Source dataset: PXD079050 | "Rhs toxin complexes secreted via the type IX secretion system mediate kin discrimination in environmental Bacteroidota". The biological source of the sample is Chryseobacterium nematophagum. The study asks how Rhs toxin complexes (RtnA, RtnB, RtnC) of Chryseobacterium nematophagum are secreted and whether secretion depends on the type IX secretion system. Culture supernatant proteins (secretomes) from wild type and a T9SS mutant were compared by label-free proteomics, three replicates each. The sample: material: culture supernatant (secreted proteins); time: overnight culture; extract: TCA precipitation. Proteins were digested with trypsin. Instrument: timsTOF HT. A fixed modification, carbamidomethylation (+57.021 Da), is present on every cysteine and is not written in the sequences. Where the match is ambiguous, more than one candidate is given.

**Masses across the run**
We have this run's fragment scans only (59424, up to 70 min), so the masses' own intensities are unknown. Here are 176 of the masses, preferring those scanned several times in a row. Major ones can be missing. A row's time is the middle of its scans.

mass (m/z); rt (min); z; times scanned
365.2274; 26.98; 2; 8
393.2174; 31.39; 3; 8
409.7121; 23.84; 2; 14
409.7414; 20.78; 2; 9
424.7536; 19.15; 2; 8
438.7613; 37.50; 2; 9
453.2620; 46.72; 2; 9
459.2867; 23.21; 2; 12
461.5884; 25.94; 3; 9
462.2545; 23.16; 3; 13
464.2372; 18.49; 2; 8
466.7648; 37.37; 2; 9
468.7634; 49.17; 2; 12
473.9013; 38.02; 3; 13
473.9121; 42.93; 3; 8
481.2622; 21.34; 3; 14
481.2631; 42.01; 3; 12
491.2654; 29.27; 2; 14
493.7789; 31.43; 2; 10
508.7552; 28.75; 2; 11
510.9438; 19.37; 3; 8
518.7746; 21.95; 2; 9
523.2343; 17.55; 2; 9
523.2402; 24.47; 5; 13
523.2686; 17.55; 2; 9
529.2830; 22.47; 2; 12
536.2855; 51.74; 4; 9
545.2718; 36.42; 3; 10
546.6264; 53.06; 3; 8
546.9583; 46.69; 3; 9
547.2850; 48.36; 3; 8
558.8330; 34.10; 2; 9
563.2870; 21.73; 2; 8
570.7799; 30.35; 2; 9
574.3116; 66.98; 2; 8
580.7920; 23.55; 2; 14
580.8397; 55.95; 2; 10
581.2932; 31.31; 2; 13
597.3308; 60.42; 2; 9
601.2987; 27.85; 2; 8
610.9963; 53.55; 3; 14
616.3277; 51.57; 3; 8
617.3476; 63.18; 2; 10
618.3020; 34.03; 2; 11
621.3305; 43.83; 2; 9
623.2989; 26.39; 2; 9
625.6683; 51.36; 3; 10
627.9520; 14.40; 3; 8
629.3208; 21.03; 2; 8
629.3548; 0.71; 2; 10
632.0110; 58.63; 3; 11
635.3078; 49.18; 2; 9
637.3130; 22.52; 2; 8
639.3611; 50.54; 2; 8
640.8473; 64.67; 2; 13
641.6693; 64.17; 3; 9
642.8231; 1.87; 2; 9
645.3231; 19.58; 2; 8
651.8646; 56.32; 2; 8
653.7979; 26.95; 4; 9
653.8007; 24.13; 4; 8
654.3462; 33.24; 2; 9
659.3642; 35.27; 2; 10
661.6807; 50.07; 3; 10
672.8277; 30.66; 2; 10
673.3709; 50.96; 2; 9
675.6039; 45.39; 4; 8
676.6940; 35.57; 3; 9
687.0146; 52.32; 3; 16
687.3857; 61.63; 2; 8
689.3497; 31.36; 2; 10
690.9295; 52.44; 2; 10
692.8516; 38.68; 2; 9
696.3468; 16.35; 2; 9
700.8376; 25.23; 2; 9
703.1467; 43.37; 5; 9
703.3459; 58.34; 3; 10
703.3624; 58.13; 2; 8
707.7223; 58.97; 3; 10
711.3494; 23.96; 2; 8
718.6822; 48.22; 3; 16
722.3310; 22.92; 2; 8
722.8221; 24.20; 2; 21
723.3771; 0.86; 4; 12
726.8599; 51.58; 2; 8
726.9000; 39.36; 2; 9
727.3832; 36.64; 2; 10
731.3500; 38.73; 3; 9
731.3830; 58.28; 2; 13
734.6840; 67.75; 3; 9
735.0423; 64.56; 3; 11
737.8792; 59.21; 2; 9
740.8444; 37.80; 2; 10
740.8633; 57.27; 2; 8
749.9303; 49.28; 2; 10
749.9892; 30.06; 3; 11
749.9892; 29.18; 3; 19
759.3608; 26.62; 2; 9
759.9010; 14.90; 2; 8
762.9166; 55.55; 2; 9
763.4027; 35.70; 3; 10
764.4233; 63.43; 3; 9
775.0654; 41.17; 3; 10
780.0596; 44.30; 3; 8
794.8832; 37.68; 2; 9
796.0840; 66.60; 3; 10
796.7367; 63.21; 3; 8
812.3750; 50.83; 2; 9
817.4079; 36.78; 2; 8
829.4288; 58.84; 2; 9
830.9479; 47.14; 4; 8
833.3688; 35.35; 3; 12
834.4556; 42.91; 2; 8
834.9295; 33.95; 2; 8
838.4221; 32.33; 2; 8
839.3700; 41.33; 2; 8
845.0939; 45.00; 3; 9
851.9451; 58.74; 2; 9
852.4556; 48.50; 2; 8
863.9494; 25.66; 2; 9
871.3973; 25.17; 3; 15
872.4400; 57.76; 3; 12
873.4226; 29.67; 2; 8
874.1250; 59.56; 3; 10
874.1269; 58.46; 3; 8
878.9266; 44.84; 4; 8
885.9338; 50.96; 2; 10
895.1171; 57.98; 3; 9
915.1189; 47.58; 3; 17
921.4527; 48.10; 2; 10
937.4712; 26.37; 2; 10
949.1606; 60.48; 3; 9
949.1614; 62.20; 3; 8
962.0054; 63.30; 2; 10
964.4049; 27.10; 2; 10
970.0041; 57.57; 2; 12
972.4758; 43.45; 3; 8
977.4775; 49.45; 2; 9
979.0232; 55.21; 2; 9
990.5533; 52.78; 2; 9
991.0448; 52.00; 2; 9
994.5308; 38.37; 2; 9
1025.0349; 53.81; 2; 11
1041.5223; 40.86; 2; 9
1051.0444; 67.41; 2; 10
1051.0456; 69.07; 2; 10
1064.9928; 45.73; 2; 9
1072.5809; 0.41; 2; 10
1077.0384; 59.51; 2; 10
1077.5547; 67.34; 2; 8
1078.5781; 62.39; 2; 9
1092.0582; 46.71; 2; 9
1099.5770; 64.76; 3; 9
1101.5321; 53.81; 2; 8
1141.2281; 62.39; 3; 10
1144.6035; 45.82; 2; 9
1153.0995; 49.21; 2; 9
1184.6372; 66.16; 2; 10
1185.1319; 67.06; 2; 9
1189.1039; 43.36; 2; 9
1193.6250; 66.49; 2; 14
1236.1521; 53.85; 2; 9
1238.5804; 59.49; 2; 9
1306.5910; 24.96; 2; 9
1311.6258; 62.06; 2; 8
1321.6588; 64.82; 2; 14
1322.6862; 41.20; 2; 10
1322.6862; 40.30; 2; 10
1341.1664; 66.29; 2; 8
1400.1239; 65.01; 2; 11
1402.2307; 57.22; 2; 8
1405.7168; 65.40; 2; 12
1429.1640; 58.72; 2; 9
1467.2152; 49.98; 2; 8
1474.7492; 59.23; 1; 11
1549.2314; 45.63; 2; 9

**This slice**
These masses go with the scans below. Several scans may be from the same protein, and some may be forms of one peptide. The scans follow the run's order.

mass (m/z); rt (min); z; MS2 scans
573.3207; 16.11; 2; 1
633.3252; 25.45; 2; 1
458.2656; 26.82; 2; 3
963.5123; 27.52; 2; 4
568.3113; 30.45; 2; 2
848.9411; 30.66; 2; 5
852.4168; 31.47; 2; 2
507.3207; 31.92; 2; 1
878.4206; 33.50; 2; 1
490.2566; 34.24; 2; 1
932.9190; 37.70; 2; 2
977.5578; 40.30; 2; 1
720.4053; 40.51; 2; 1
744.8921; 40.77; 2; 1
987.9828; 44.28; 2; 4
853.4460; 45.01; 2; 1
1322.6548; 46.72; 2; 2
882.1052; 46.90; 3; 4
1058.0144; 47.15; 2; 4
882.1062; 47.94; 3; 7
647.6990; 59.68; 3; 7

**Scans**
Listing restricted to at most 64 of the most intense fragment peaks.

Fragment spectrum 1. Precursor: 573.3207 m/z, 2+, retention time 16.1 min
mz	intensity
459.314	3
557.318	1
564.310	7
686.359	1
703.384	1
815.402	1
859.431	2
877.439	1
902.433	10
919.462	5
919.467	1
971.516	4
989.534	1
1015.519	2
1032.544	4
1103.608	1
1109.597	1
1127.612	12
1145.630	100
Potential peptides:
1. LLSEEDRKR, very high, 99%
Protein: Large ribosomal subunit assembly factor BipA (typA, A0A3M7L8W5)
Assigned peaks: [(459.314, "y3+"), (557.318, "y4-NH3+"), (564.310, "precursor-H2O++"), (686.359, "y5-NH3+"), (703.384, "y5+"), (815.402, "y6-NH3+"), (902.433, "y7-NH3+"), (919.462, "y7+"), (971.516, "b8+"), (1015.519, "y8-NH3+"), (1032.544, "y8+"), (1145.630, "precursor+")]

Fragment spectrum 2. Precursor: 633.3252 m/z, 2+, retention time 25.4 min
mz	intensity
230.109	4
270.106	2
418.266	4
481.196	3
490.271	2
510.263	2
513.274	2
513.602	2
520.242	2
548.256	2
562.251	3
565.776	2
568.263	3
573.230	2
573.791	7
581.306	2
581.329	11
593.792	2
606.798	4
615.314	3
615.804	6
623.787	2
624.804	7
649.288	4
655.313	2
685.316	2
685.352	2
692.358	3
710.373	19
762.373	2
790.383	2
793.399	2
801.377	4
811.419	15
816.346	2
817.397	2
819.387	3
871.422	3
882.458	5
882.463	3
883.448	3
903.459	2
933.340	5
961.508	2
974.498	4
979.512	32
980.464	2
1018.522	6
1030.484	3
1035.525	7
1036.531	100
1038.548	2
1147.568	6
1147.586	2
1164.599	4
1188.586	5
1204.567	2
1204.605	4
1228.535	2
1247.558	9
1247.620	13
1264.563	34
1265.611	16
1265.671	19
Potential peptides:
1. TQGPATEYSIAK, very high, 99%
Protein: Large ribosomal subunit assembly factor BipA (typA, A0A3M7L8W5)
Assigned peaks: [(270.106, "b3-NH3+"), (418.266, "y4+"), (481.196, "internal TEYS"), (562.251, "internal PATEY"), (573.791, "y11-H2O++"), (581.329, "y5+"), (624.804, "precursor-NH3++"), (685.316, "b7+"), (692.358, "y6-H2O+"), (710.373, "y6+"), (811.419, "y7+"), (882.458, "y8+"), (961.508, "y9-H2O+"), (979.512, "y9+"), (1018.522, "y10-H2O+"), (1030.484, "b10-H2O+"), (1036.531, "y10+"), (1147.568, "y11-NH3+"), (1164.599, "y11+")]

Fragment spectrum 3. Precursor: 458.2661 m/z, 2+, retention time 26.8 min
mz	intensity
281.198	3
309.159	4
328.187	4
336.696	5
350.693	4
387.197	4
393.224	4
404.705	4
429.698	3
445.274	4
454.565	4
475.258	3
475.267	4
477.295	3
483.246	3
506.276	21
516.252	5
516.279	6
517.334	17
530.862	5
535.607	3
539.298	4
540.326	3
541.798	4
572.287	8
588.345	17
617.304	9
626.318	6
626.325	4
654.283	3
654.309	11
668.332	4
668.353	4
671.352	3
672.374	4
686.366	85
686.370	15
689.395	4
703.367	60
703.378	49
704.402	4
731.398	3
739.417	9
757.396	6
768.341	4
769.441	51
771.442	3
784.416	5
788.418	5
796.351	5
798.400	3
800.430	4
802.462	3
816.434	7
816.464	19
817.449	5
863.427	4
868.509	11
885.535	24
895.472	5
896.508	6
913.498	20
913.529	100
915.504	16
Potential peptides:
1. VIDLATQR, high, 90%
Protein: Large ribosomal subunit assembly factor BipA (typA, A0A3M7L8W5)
Assigned peaks: [(328.187, "b3+"), (387.197, "y3-NH3+"), (475.258, "y4+"), (588.345, "y5+"), (703.378, "y6+"), (816.464, "y7+")]

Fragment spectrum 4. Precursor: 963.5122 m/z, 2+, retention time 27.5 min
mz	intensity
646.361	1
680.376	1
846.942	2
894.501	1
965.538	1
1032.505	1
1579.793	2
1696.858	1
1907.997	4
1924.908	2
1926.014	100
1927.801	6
Potential peptides:
1. TKELAHTIANNSPMAISK, high, 90%
Protein: Enoyl-CoA hydratase (D1632_00905, A0A3M7LGB2)
Assigned peaks: [(646.361, "y6+"), (680.376, "b6+"), (846.942, "b16++"), (894.501, "b8+"), (965.538, "b9+"), (1032.505, "y10+"), (1579.793, "b15+"), (1696.858, "y16+"), (1926.014, "precursor+")]

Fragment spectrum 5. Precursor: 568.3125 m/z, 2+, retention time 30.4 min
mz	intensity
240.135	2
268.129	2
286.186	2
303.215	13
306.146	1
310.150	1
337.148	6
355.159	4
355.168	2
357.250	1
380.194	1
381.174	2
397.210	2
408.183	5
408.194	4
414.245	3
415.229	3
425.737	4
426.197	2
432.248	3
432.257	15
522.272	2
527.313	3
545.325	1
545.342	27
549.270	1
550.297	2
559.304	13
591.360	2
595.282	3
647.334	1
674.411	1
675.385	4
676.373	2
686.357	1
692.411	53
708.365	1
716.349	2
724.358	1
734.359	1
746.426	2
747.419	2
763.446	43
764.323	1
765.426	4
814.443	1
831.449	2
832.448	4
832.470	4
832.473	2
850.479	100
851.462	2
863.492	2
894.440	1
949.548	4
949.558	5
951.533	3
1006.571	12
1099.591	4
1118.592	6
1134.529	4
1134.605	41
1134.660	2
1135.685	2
Potential peptides:
1. EGVSAFLEKR, very high, 99%
Protein: Enoyl-CoA hydratase (D1632_00905, A0A3M7LGB2)
Assigned peaks: [(268.129, "b3-H2O+"), (286.186, "y2-NH3+"), (303.215, "y2+"), (306.146, "internal SAF"), (355.159, "b4-H2O+"), (414.245, "y3-H2O+"), (415.229, "y3-NH3+"), (426.197, "b5-H2O+"), (432.257, "y3+"), (545.342, "y4+"), (559.304, "precursor-H2O++"), (675.385, "y5-NH3+"), (686.357, "b7-H2O+"), (692.411, "y5+"), (746.426, "y6-NH3+"), (763.446, "y6+"), (832.470, "y7-H2O+"), (850.479, "y7+"), (949.548, "y8+"), (1006.571, "y9+")]

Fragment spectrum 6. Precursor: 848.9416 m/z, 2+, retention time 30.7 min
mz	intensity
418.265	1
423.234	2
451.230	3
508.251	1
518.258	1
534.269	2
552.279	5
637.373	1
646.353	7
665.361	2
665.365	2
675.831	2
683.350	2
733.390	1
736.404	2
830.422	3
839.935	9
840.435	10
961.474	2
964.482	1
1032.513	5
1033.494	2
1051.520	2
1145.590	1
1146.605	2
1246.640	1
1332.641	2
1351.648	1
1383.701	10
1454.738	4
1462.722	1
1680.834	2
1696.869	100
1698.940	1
Against scan 4, the neutral mass is about 229.14 Da lighter. Recurring here: that scan's y6+ and y10+. Shifted by that mass: scan 4's b6+ to 451.230 (b4+ here), b8+ to 665.361 (b6+ here), b9+ to 736.404 (b7+ here).
Potential peptides:
1. ELAHTIANNSPMAISK, very high, 99%
Protein: Enoyl-CoA hydratase (D1632_00905, A0A3M7LGB2)
Assigned peaks: [(418.265, "y4+"), (423.234, "a4+"), (451.230, "b4+"), (508.251, "y10-NH3++"), (534.269, "b5-H2O+"), (552.279, "b5+"), (646.353, "y6+"), (665.361, "b6+"), (675.831, "b13++"), (683.350, "y13-H2O++"), (733.390, "y7+"), (736.404, "b7+"), (839.935, "precursor-H2O++"), (840.435, "precursor-H2O++ M+1"), (961.474, "y9+"), (964.482, "b9+"), (1032.513, "y10+"), (1033.494, "b10-H2O+"), (1051.520, "b10+"), (1145.590, "y11+"), (1246.640, "y12+"), (1332.641, "b13-H2O+"), (1383.701, "y13+"), (1454.738, "y14+"), (1696.869, "precursor+")]

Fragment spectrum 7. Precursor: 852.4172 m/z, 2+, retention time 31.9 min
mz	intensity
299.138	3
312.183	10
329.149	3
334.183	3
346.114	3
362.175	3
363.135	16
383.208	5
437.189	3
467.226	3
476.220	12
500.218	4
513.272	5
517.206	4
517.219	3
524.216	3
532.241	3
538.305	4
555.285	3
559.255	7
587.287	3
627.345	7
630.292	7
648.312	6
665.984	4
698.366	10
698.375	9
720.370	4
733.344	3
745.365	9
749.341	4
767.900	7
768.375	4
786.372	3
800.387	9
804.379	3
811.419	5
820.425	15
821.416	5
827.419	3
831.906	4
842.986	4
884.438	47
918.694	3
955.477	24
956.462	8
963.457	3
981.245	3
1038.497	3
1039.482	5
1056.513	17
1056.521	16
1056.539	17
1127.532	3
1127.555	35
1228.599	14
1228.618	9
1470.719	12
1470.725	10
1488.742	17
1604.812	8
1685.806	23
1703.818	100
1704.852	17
Potential peptides:
1. SQM[Oxidation]LTATAGEAIMAHR, very high, 99%
Protein: Large ribosomal subunit assembly factor BipA (typA, A0A3M7L8W5)
Assigned peaks: [(312.183, "y2+"), (329.149, "internal AGEA"), (362.175, "internal M[Oxidation]LT"), (363.135, "b3+"), (383.208, "y3+"), (476.220, "b4+"), (555.285, "y11-H2O++"), (559.255, "b5-H2O+"), (627.345, "y5+"), (630.292, "b6-H2O+"), (648.312, "b6+"), (698.375, "y6+"), (749.341, "b7+"), (800.387, "y15-NH3++"), (827.419, "y7+"), (884.438, "y8+"), (955.477, "y9+"), (1038.497, "y10-H2O+"), (1039.482, "y10-NH3+"), (1056.521, "y10+"), (1127.555, "y11+"), (1228.618, "y12+"), (1470.719, "y14-H2O+"), (1488.742, "y14+"), (1703.818, "precursor+")]

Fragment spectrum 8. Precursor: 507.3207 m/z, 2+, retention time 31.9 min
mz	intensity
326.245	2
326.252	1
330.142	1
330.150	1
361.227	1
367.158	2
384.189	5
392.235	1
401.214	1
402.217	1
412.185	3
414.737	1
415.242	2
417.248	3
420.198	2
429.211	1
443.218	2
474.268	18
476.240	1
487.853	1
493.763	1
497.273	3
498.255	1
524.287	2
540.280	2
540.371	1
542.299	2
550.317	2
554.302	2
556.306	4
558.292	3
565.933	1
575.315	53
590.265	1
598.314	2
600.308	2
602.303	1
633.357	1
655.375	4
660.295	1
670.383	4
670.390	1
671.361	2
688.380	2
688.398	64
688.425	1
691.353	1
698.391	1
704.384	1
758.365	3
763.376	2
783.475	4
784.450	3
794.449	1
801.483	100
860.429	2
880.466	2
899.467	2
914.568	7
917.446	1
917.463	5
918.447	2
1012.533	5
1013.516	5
Potential peptides:
1. VIIITGNGVK, very high, 99%
Protein: Enoyl-CoA hydratase (D1632_00905, A0A3M7LGB2)
Assigned peaks: [(326.245, "b3+"), (330.142, "internal TGNG"), (392.235, "y8-H2O++"), (417.248, "y4+"), (474.268, "y5+"), (540.371, "b5+"), (558.292, "y6-NH3+"), (575.315, "y6+"), (670.390, "y7-H2O+"), (688.398, "y7+"), (783.475, "y8-H2O+"), (784.450, "y8-NH3+"), (801.483, "y8+"), (914.568, "y9+")]

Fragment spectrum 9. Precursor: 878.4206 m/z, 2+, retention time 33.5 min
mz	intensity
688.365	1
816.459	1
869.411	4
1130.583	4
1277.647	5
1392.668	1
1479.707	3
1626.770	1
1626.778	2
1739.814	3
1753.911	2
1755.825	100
Potential peptides:
1. EFSDFGQEKAEELAR, very high, 99%
Protein: Enoyl-CoA hydratase (D1632_00905, A0A3M7LGB2)
Assigned peaks: [(688.365, "y6+"), (816.459, "y7+"), (869.411, "precursor-H2O++"), (1130.583, "y10+"), (1277.647, "y11+"), (1392.668, "y12+"), (1479.707, "y13+"), (1626.778, "y14+"), (1755.825, "precursor+")]

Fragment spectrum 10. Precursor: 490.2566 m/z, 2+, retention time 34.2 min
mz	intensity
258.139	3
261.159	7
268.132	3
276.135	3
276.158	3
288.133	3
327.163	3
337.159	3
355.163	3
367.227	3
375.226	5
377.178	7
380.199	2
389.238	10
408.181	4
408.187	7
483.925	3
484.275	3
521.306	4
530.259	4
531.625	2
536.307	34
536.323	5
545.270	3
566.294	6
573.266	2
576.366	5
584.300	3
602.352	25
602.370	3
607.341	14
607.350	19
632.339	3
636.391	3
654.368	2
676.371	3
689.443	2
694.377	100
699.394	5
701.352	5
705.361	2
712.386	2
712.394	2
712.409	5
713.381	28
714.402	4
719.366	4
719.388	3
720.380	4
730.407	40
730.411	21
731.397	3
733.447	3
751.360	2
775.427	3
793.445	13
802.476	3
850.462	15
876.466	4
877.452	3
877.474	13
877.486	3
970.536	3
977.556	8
Compared with scan 5, this peptide measures about 156.11 Da lighter. Moved by the same mass: that scan's y4+ to 389.238 (y3+ here), y5+ to 536.307 (y4+ here), y6+ to 607.341 (y5+ here), y7+ to 694.377 (y6+ here), y8+ to 793.445 (y7+ here).
Potential peptides:
1. EGVSAFLEK, very high, 99%
Protein: Enoyl-CoA hydratase (D1632_00905, A0A3M7LGB2)
Assigned peaks: [(268.132, "b3-H2O+"), (276.158, "y2+"), (355.163, "b4-H2O+"), (389.238, "y3+"), (536.307, "y4+"), (573.266, "b6-H2O+"), (607.341, "y5+"), (676.371, "y6-H2O+"), (694.377, "y6+"), (775.427, "y7-H2O+"), (793.445, "y7+"), (850.462, "y8+")]

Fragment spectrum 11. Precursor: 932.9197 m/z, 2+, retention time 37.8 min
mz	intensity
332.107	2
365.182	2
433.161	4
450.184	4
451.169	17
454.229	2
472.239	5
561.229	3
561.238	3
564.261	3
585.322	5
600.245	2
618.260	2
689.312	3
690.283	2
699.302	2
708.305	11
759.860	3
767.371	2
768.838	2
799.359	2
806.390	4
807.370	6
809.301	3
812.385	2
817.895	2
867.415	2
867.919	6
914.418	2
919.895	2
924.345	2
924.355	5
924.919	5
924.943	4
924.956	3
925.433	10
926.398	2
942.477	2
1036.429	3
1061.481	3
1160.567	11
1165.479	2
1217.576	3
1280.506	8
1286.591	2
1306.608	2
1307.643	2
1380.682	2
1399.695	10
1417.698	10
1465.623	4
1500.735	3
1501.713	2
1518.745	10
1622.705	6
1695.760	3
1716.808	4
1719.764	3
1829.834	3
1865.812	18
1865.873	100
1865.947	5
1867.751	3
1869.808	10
Potential peptides:
1. EISAAIDELNEEESCR, high, 90%
Protein: Enoyl-CoA hydratase (D1632_00905, A0A3M7LGB2)
Assigned peaks: [(454.229, "b5-H2O+"), (472.239, "b5+"), (585.322, "b6+"), (809.301, "y6+"), (942.477, "b9+"), (1036.429, "y8+"), (1165.479, "y9+"), (1280.506, "y10+"), (1622.705, "y14+")]

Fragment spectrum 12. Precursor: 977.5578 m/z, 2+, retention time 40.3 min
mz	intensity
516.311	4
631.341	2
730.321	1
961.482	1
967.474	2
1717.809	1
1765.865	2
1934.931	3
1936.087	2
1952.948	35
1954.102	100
Potential peptides:
1. ISVITINRPESLN[Deamidated]ALNAK, low, 50%
2. something else, low, 50%
Protein: Enoyl-CoA hydratase (D1632_00905, A0A3M7LGB2), if the peptide is right
Assigned peaks: [(516.311, "y5+"), (631.341, "y6+"), (1954.102, "precursor+")]

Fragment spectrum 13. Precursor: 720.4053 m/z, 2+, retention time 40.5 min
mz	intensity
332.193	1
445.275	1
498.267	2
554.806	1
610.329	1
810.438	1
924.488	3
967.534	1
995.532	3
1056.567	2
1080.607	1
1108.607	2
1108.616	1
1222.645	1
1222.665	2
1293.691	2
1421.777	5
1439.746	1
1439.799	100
Potential peptides:
1. INRPESLNALNAK, very high, 99%
Protein: Enoyl-CoA hydratase (D1632_00905, A0A3M7LGB2)
Assigned peaks: [(332.193, "y3+"), (445.275, "y4+"), (498.267, "b9++"), (554.806, "b10++"), (610.329, "b5+"), (810.438, "b7+"), (924.488, "b8+"), (967.534, "a9+"), (995.532, "b9+"), (1056.567, "y10+"), (1080.607, "a10+"), (1108.607, "b10+"), (1222.645, "b11+"), (1293.691, "b12+"), (1439.799, "precursor+")]

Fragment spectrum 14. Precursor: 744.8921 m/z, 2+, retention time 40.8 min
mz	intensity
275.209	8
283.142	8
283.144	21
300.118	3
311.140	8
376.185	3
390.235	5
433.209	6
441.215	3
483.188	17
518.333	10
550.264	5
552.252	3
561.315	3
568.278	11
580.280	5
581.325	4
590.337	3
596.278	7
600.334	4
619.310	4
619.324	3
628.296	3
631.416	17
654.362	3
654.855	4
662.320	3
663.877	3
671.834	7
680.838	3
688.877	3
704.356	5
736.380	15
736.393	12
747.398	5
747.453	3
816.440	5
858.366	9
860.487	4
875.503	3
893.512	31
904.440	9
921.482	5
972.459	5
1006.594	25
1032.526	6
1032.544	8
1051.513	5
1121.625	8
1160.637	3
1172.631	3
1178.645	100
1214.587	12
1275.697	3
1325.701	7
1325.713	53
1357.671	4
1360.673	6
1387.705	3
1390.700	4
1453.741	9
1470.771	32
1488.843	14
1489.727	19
Potential peptides:
1. YFGDLFDLKDKK, very high, 99%
Protein: Enoyl-CoA hydratase (D1632_00905, A0A3M7LGB2)
Assigned peaks: [(275.209, "y2+"), (283.144, "a2+"), (311.140, "b2+"), (376.185, "internal DLF"), (390.235, "y3+"), (433.209, "internal FGDL"), (483.188, "b4+"), (518.333, "y4+"), (561.315, "y9++"), (568.278, "a5+"), (596.278, "b5+"), (631.416, "y5+"), (654.362, "y11-H2O++"), (654.855, "y11-NH3++"), (671.834, "b11++"), (736.380, "precursor-NH3++"), (858.366, "b7+"), (875.503, "y7-H2O+"), (893.512, "y7+"), (1006.594, "y8+"), (1121.625, "y9+"), (1160.637, "y10-H2O+"), (1178.645, "y10+"), (1214.587, "b10+"), (1325.713, "y11+")]

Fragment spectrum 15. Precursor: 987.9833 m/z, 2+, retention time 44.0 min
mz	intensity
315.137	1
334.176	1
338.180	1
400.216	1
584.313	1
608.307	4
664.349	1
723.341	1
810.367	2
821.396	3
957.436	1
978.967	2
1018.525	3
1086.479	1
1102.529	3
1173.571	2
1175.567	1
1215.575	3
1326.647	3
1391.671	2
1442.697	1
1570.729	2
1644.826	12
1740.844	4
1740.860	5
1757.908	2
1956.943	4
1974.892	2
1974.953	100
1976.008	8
Potential peptides:
1. SFVAGADIKEFSDFGQEK, high, 90%
Protein: Enoyl-CoA hydratase (D1632_00905, A0A3M7LGB2)
Assigned peaks: [(334.176, "b3+"), (608.307, "y5+"), (723.341, "y6+"), (810.367, "y7+"), (821.396, "y15++"), (957.436, "y8+"), (978.967, "precursor-H2O++"), (1018.525, "b10+"), (1086.479, "y9+"), (1442.697, "y12+"), (1740.844, "y16+"), (1974.953, "precursor+")]

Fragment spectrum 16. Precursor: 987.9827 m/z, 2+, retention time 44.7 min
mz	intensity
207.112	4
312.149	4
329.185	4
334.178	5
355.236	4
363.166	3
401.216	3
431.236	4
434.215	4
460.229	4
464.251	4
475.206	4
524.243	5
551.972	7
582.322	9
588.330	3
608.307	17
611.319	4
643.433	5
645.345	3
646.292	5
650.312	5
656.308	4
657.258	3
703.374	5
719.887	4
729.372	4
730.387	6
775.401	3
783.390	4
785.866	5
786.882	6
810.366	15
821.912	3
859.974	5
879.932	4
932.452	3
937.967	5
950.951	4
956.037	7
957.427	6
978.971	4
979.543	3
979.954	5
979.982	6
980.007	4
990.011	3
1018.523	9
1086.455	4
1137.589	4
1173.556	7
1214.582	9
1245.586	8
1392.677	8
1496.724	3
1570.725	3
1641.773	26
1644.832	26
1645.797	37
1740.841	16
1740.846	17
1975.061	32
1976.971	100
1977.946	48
The same precursor as scan 15. Recurring here: that scan's b3+, b10+, y5+, y7+, y8+, y9+ and y16+.
Potential peptides:
1. SFVAGADIKEFSDFGQEK, high, 90%
Protein: Enoyl-CoA hydratase (D1632_00905, A0A3M7LGB2)
Assigned peaks: [(207.112, "a2+"), (334.178, "b3+"), (608.307, "y5+"), (785.866, "y14++"), (810.366, "y7+"), (957.427, "y8+"), (978.971, "precursor-H2O++"), (1018.523, "b10+"), (1086.455, "y9+"), (1214.582, "y10+"), (1496.724, "b14-H2O+"), (1570.725, "y14+"), (1641.773, "y15+"), (1740.846, "y16+")]

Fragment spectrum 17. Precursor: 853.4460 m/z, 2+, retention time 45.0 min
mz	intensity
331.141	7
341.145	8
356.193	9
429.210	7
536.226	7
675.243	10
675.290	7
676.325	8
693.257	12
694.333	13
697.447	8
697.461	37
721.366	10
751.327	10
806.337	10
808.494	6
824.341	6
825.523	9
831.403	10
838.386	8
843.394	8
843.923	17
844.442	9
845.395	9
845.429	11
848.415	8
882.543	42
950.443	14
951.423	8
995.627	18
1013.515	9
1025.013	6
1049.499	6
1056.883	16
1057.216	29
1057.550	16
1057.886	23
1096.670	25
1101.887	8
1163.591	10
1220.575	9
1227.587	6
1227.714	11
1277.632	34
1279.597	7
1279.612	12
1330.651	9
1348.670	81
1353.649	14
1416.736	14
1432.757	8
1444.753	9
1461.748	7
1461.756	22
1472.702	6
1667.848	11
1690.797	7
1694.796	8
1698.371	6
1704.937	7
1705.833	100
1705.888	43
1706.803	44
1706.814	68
Potential peptides:
1. EGYEMTIGQPQVILK, high, 90%
Protein: Large ribosomal subunit assembly factor BipA (typA, A0A3M7L8W5)
Assigned peaks: [(693.257, "b6-H2O+"), (697.461, "y6+"), (806.337, "b7-H2O+"), (808.494, "y7-NH3+"), (824.341, "b7+"), (825.523, "y7+"), (844.442, "precursor-H2O++"), (882.543, "y8+"), (995.627, "y9+"), (1096.670, "y10+"), (1227.714, "y11+"), (1705.888, "precursor+")]

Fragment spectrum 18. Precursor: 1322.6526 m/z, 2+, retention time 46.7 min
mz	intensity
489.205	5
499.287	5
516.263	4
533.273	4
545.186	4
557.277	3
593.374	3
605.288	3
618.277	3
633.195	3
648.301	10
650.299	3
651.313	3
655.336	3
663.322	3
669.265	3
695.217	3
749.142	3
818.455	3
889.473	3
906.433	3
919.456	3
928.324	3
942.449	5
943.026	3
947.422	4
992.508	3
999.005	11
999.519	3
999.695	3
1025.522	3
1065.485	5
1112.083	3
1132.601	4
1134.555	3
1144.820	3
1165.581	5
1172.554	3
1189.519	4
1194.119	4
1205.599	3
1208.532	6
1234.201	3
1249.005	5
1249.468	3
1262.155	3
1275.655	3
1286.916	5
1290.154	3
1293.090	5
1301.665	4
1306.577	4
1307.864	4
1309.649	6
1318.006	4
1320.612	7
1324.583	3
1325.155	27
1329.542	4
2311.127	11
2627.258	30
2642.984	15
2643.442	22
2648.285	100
Potential peptides:
1. SFVAGADIKEFSDFGQEKAEELAR, high, 90%
Protein: Enoyl-CoA hydratase (D1632_00905, A0A3M7LGB2)
Assigned peaks: [(533.273, "b6+"), (648.301, "b7+"), (889.473, "b9+"), (999.005, "y17++"), (1165.581, "b11+"), (1205.599, "y22++"), (2311.127, "y21+")]

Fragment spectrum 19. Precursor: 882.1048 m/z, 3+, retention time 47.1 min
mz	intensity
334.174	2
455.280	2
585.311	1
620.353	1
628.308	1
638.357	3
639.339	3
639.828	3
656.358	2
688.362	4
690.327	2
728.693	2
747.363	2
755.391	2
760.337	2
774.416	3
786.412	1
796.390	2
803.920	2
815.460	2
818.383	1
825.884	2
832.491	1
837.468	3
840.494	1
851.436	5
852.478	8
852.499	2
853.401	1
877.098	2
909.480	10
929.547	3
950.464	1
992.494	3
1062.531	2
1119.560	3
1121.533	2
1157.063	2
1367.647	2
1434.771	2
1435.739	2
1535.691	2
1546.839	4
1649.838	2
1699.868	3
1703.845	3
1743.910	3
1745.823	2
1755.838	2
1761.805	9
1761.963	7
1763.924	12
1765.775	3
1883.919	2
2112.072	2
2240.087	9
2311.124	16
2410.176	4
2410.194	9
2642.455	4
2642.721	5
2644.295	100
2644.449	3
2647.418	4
Against scan 15, the neutral mass is about 669.34 Da heavier. Recurring here: that scan's b3+. Moved by the same mass: scan 15's y9+ to 1755.838 (y15+ here), y16+ to 2410.194 (y22+ here).
Potential peptides:
1. SFVAGADIKEFSDFGQEKAEELAR, high, 90%
Protein: Enoyl-CoA hydratase (D1632_00905, A0A3M7LGB2)
Assigned peaks: [(334.174, "b3+"), (688.362, "y6+"), (1367.647, "b13+"), (1755.838, "y15+"), (1883.919, "y16+"), (2240.087, "y20+"), (2311.124, "y21+"), (2410.194, "y22+"), (2644.295, "precursor+")]

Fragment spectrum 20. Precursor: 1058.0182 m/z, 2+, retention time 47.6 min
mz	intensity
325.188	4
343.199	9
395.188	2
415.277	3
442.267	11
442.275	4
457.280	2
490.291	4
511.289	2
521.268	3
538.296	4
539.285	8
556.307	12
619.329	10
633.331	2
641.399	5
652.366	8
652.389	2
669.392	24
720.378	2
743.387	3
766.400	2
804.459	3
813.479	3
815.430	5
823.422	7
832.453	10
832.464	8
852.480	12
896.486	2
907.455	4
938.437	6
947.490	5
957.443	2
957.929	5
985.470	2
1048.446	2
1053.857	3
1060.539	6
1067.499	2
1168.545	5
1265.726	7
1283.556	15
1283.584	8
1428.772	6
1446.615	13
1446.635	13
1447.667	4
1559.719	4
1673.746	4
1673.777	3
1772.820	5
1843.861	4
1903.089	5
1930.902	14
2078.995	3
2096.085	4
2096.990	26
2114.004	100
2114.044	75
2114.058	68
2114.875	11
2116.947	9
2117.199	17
Potential peptides:
1. AISAVNLYDTEDGFETEIK, very high, 99%
Protein: Enoyl-CoA hydratase (D1632_00905, A0A3M7LGB2)
Assigned peaks: [(325.188, "b4-H2O+"), (343.199, "b4+"), (442.267, "b5+"), (490.291, "y4+"), (538.296, "b6-H2O+"), (539.285, "b6-NH3+"), (556.307, "b6+"), (619.329, "y5+"), (641.399, "a7+"), (652.366, "b7-NH3+"), (669.392, "b7+"), (766.400, "y6+"), (804.459, "a8+"), (815.430, "b8-NH3+"), (823.422, "y7+"), (832.453, "b8+"), (938.437, "y8+"), (947.490, "b9+"), (957.443, "y17-NH3++"), (1067.499, "y9+"), (1168.545, "y10+"), (1283.556, "y11+"), (1446.635, "y12+"), (1559.719, "y13+"), (1673.746, "y14+"), (1772.820, "y15+"), (1843.861, "y16+"), (1930.902, "y17+")]

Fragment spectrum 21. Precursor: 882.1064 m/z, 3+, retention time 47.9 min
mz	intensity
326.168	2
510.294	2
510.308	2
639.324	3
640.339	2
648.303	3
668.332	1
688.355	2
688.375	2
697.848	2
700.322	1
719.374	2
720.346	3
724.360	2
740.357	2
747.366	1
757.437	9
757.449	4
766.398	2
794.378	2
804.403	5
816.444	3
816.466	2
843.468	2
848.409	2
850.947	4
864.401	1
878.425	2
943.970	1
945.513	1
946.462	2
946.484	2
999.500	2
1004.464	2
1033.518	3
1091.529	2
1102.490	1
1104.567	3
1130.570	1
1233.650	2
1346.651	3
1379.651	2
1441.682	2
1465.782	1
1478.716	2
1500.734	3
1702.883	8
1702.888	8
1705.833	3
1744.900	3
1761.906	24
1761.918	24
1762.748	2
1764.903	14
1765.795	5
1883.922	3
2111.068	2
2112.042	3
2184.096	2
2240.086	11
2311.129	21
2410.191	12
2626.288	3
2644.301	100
The same precursor as scan 19. Recurring here: scan 19's y6+, y16+, y20+, y21+ and y22+.
Potential peptides:
1. SFVAGADIKEFSDFGQEKAEELAR, very high, 99%
Protein: Enoyl-CoA hydratase (D1632_00905, A0A3M7LGB2)
Assigned peaks: [(639.324, "y11++"), (648.303, "b7+"), (688.355, "y6+"), (740.357, "y13++"), (816.466, "y7+"), (878.425, "y15++"), (945.513, "y8+"), (1130.570, "y10+"), (1883.922, "y16+"), (2112.042, "y18+"), (2240.086, "y20+"), (2311.129, "y21+"), (2410.191, "y22+"), (2644.301, "precursor+")]

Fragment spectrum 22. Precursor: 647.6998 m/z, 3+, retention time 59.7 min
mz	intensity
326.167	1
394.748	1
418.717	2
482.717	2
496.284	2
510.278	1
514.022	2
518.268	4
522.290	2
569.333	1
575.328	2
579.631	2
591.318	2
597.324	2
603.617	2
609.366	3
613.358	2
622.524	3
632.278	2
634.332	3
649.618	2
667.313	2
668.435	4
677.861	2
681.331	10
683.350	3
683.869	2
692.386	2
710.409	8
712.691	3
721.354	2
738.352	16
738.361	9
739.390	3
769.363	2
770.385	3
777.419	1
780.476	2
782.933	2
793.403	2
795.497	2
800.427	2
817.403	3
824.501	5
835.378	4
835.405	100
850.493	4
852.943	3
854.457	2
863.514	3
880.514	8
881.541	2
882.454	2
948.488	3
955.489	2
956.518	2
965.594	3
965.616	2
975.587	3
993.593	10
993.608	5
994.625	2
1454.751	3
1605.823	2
Potential peptides:
1. LGLPEVTLGLIPGYGGTQR, high, 90%
Protein: Enoyl-CoA hydratase (D1632_00905, A0A3M7LGB2)
Assigned peaks: [(518.268, "y5+"), (522.290, "y10-H2O++"), (597.324, "internal PEVTLG"), (609.366, "b6+"), (681.331, "y6+"), (710.409, "b7+"), (738.352, "y7+"), (835.405, "y8+"), (880.514, "b9+"), (948.488, "y9+"), (975.587, "b10-H2O+"), (993.593, "b10+")]

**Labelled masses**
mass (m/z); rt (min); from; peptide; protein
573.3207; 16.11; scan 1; LLSEEDRKR; typA
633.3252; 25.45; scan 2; TQGPATEYSIAK; typA
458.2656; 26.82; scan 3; VIDLATQR; typA
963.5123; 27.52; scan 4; TKELAHTIANNSPMAISK; Enoyl-CoA hydratase (A0A3M7LGB2)
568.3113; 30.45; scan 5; EGVSAFLEKR; Enoyl-CoA hydratase (A0A3M7LGB2)
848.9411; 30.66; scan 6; ELAHTIANNSPMAISK; Enoyl-CoA hydratase (A0A3M7LGB2)
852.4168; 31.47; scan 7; SQM[Oxidation]LTATAGEAIMAHR; typA
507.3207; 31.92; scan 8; VIIITGNGVK; Enoyl-CoA hydratase (A0A3M7LGB2)
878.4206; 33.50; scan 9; EFSDFGQEKAEELAR; Enoyl-CoA hydratase (A0A3M7LGB2)
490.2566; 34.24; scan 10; EGVSAFLEK; Enoyl-CoA hydratase (A0A3M7LGB2)
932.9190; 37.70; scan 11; EISAAIDELNEEESCR; Enoyl-CoA hydratase (A0A3M7LGB2)
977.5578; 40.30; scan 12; ISVITINRPESLN[Deamidated]ALNAK (only a guess); Enoyl-CoA hydratase (A0A3M7LGB2), if the peptide is right
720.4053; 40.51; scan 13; INRPESLNALNAK; Enoyl-CoA hydratase (A0A3M7LGB2)
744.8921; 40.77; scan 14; YFGDLFDLKDKK; Enoyl-CoA hydratase (A0A3M7LGB2)
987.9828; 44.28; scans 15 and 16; SFVAGADIKEFSDFGQEK; Enoyl-CoA hydratase (A0A3M7LGB2)
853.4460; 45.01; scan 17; EGYEMTIGQPQVILK; typA
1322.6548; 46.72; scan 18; SFVAGADIKEFSDFGQEKAEELAR; Enoyl-CoA hydratase (A0A3M7LGB2)
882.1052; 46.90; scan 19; SFVAGADIKEFSDFGQEKAEELAR; Enoyl-CoA hydratase (A0A3M7LGB2)
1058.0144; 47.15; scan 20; AISAVNLYDTEDGFETEIK; Enoyl-CoA hydratase (A0A3M7LGB2)
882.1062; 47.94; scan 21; SFVAGADIKEFSDFGQEKAEELAR; Enoyl-CoA hydratase (A0A3M7LGB2)
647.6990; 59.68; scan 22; LGLPEVTLGLIPGYGGTQR; Enoyl-CoA hydratase (A0A3M7LGB2)

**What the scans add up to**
- Scans 1, 2, 3, 7 and 17: 5 peptides of Large ribosomal subunit assembly factor BipA (typA, A0A3M7L8W5). These scans cover residues 373-387, 412-419, 449-464, 487-498 and 586-594 of its 600 residues.
- Scans 4, 5, 6, 8, 9, 10, 11, 13, 14, 15, 16, 18, 19, 20, 21 and 22: 13 peptides of Enoyl-CoA hydratase (D1632_00905, A0A3M7LGB2). These scans cover residues 19-31, 35-84, 131-149 and 193-251 of its 255 residues. Scan 12 may belong here too.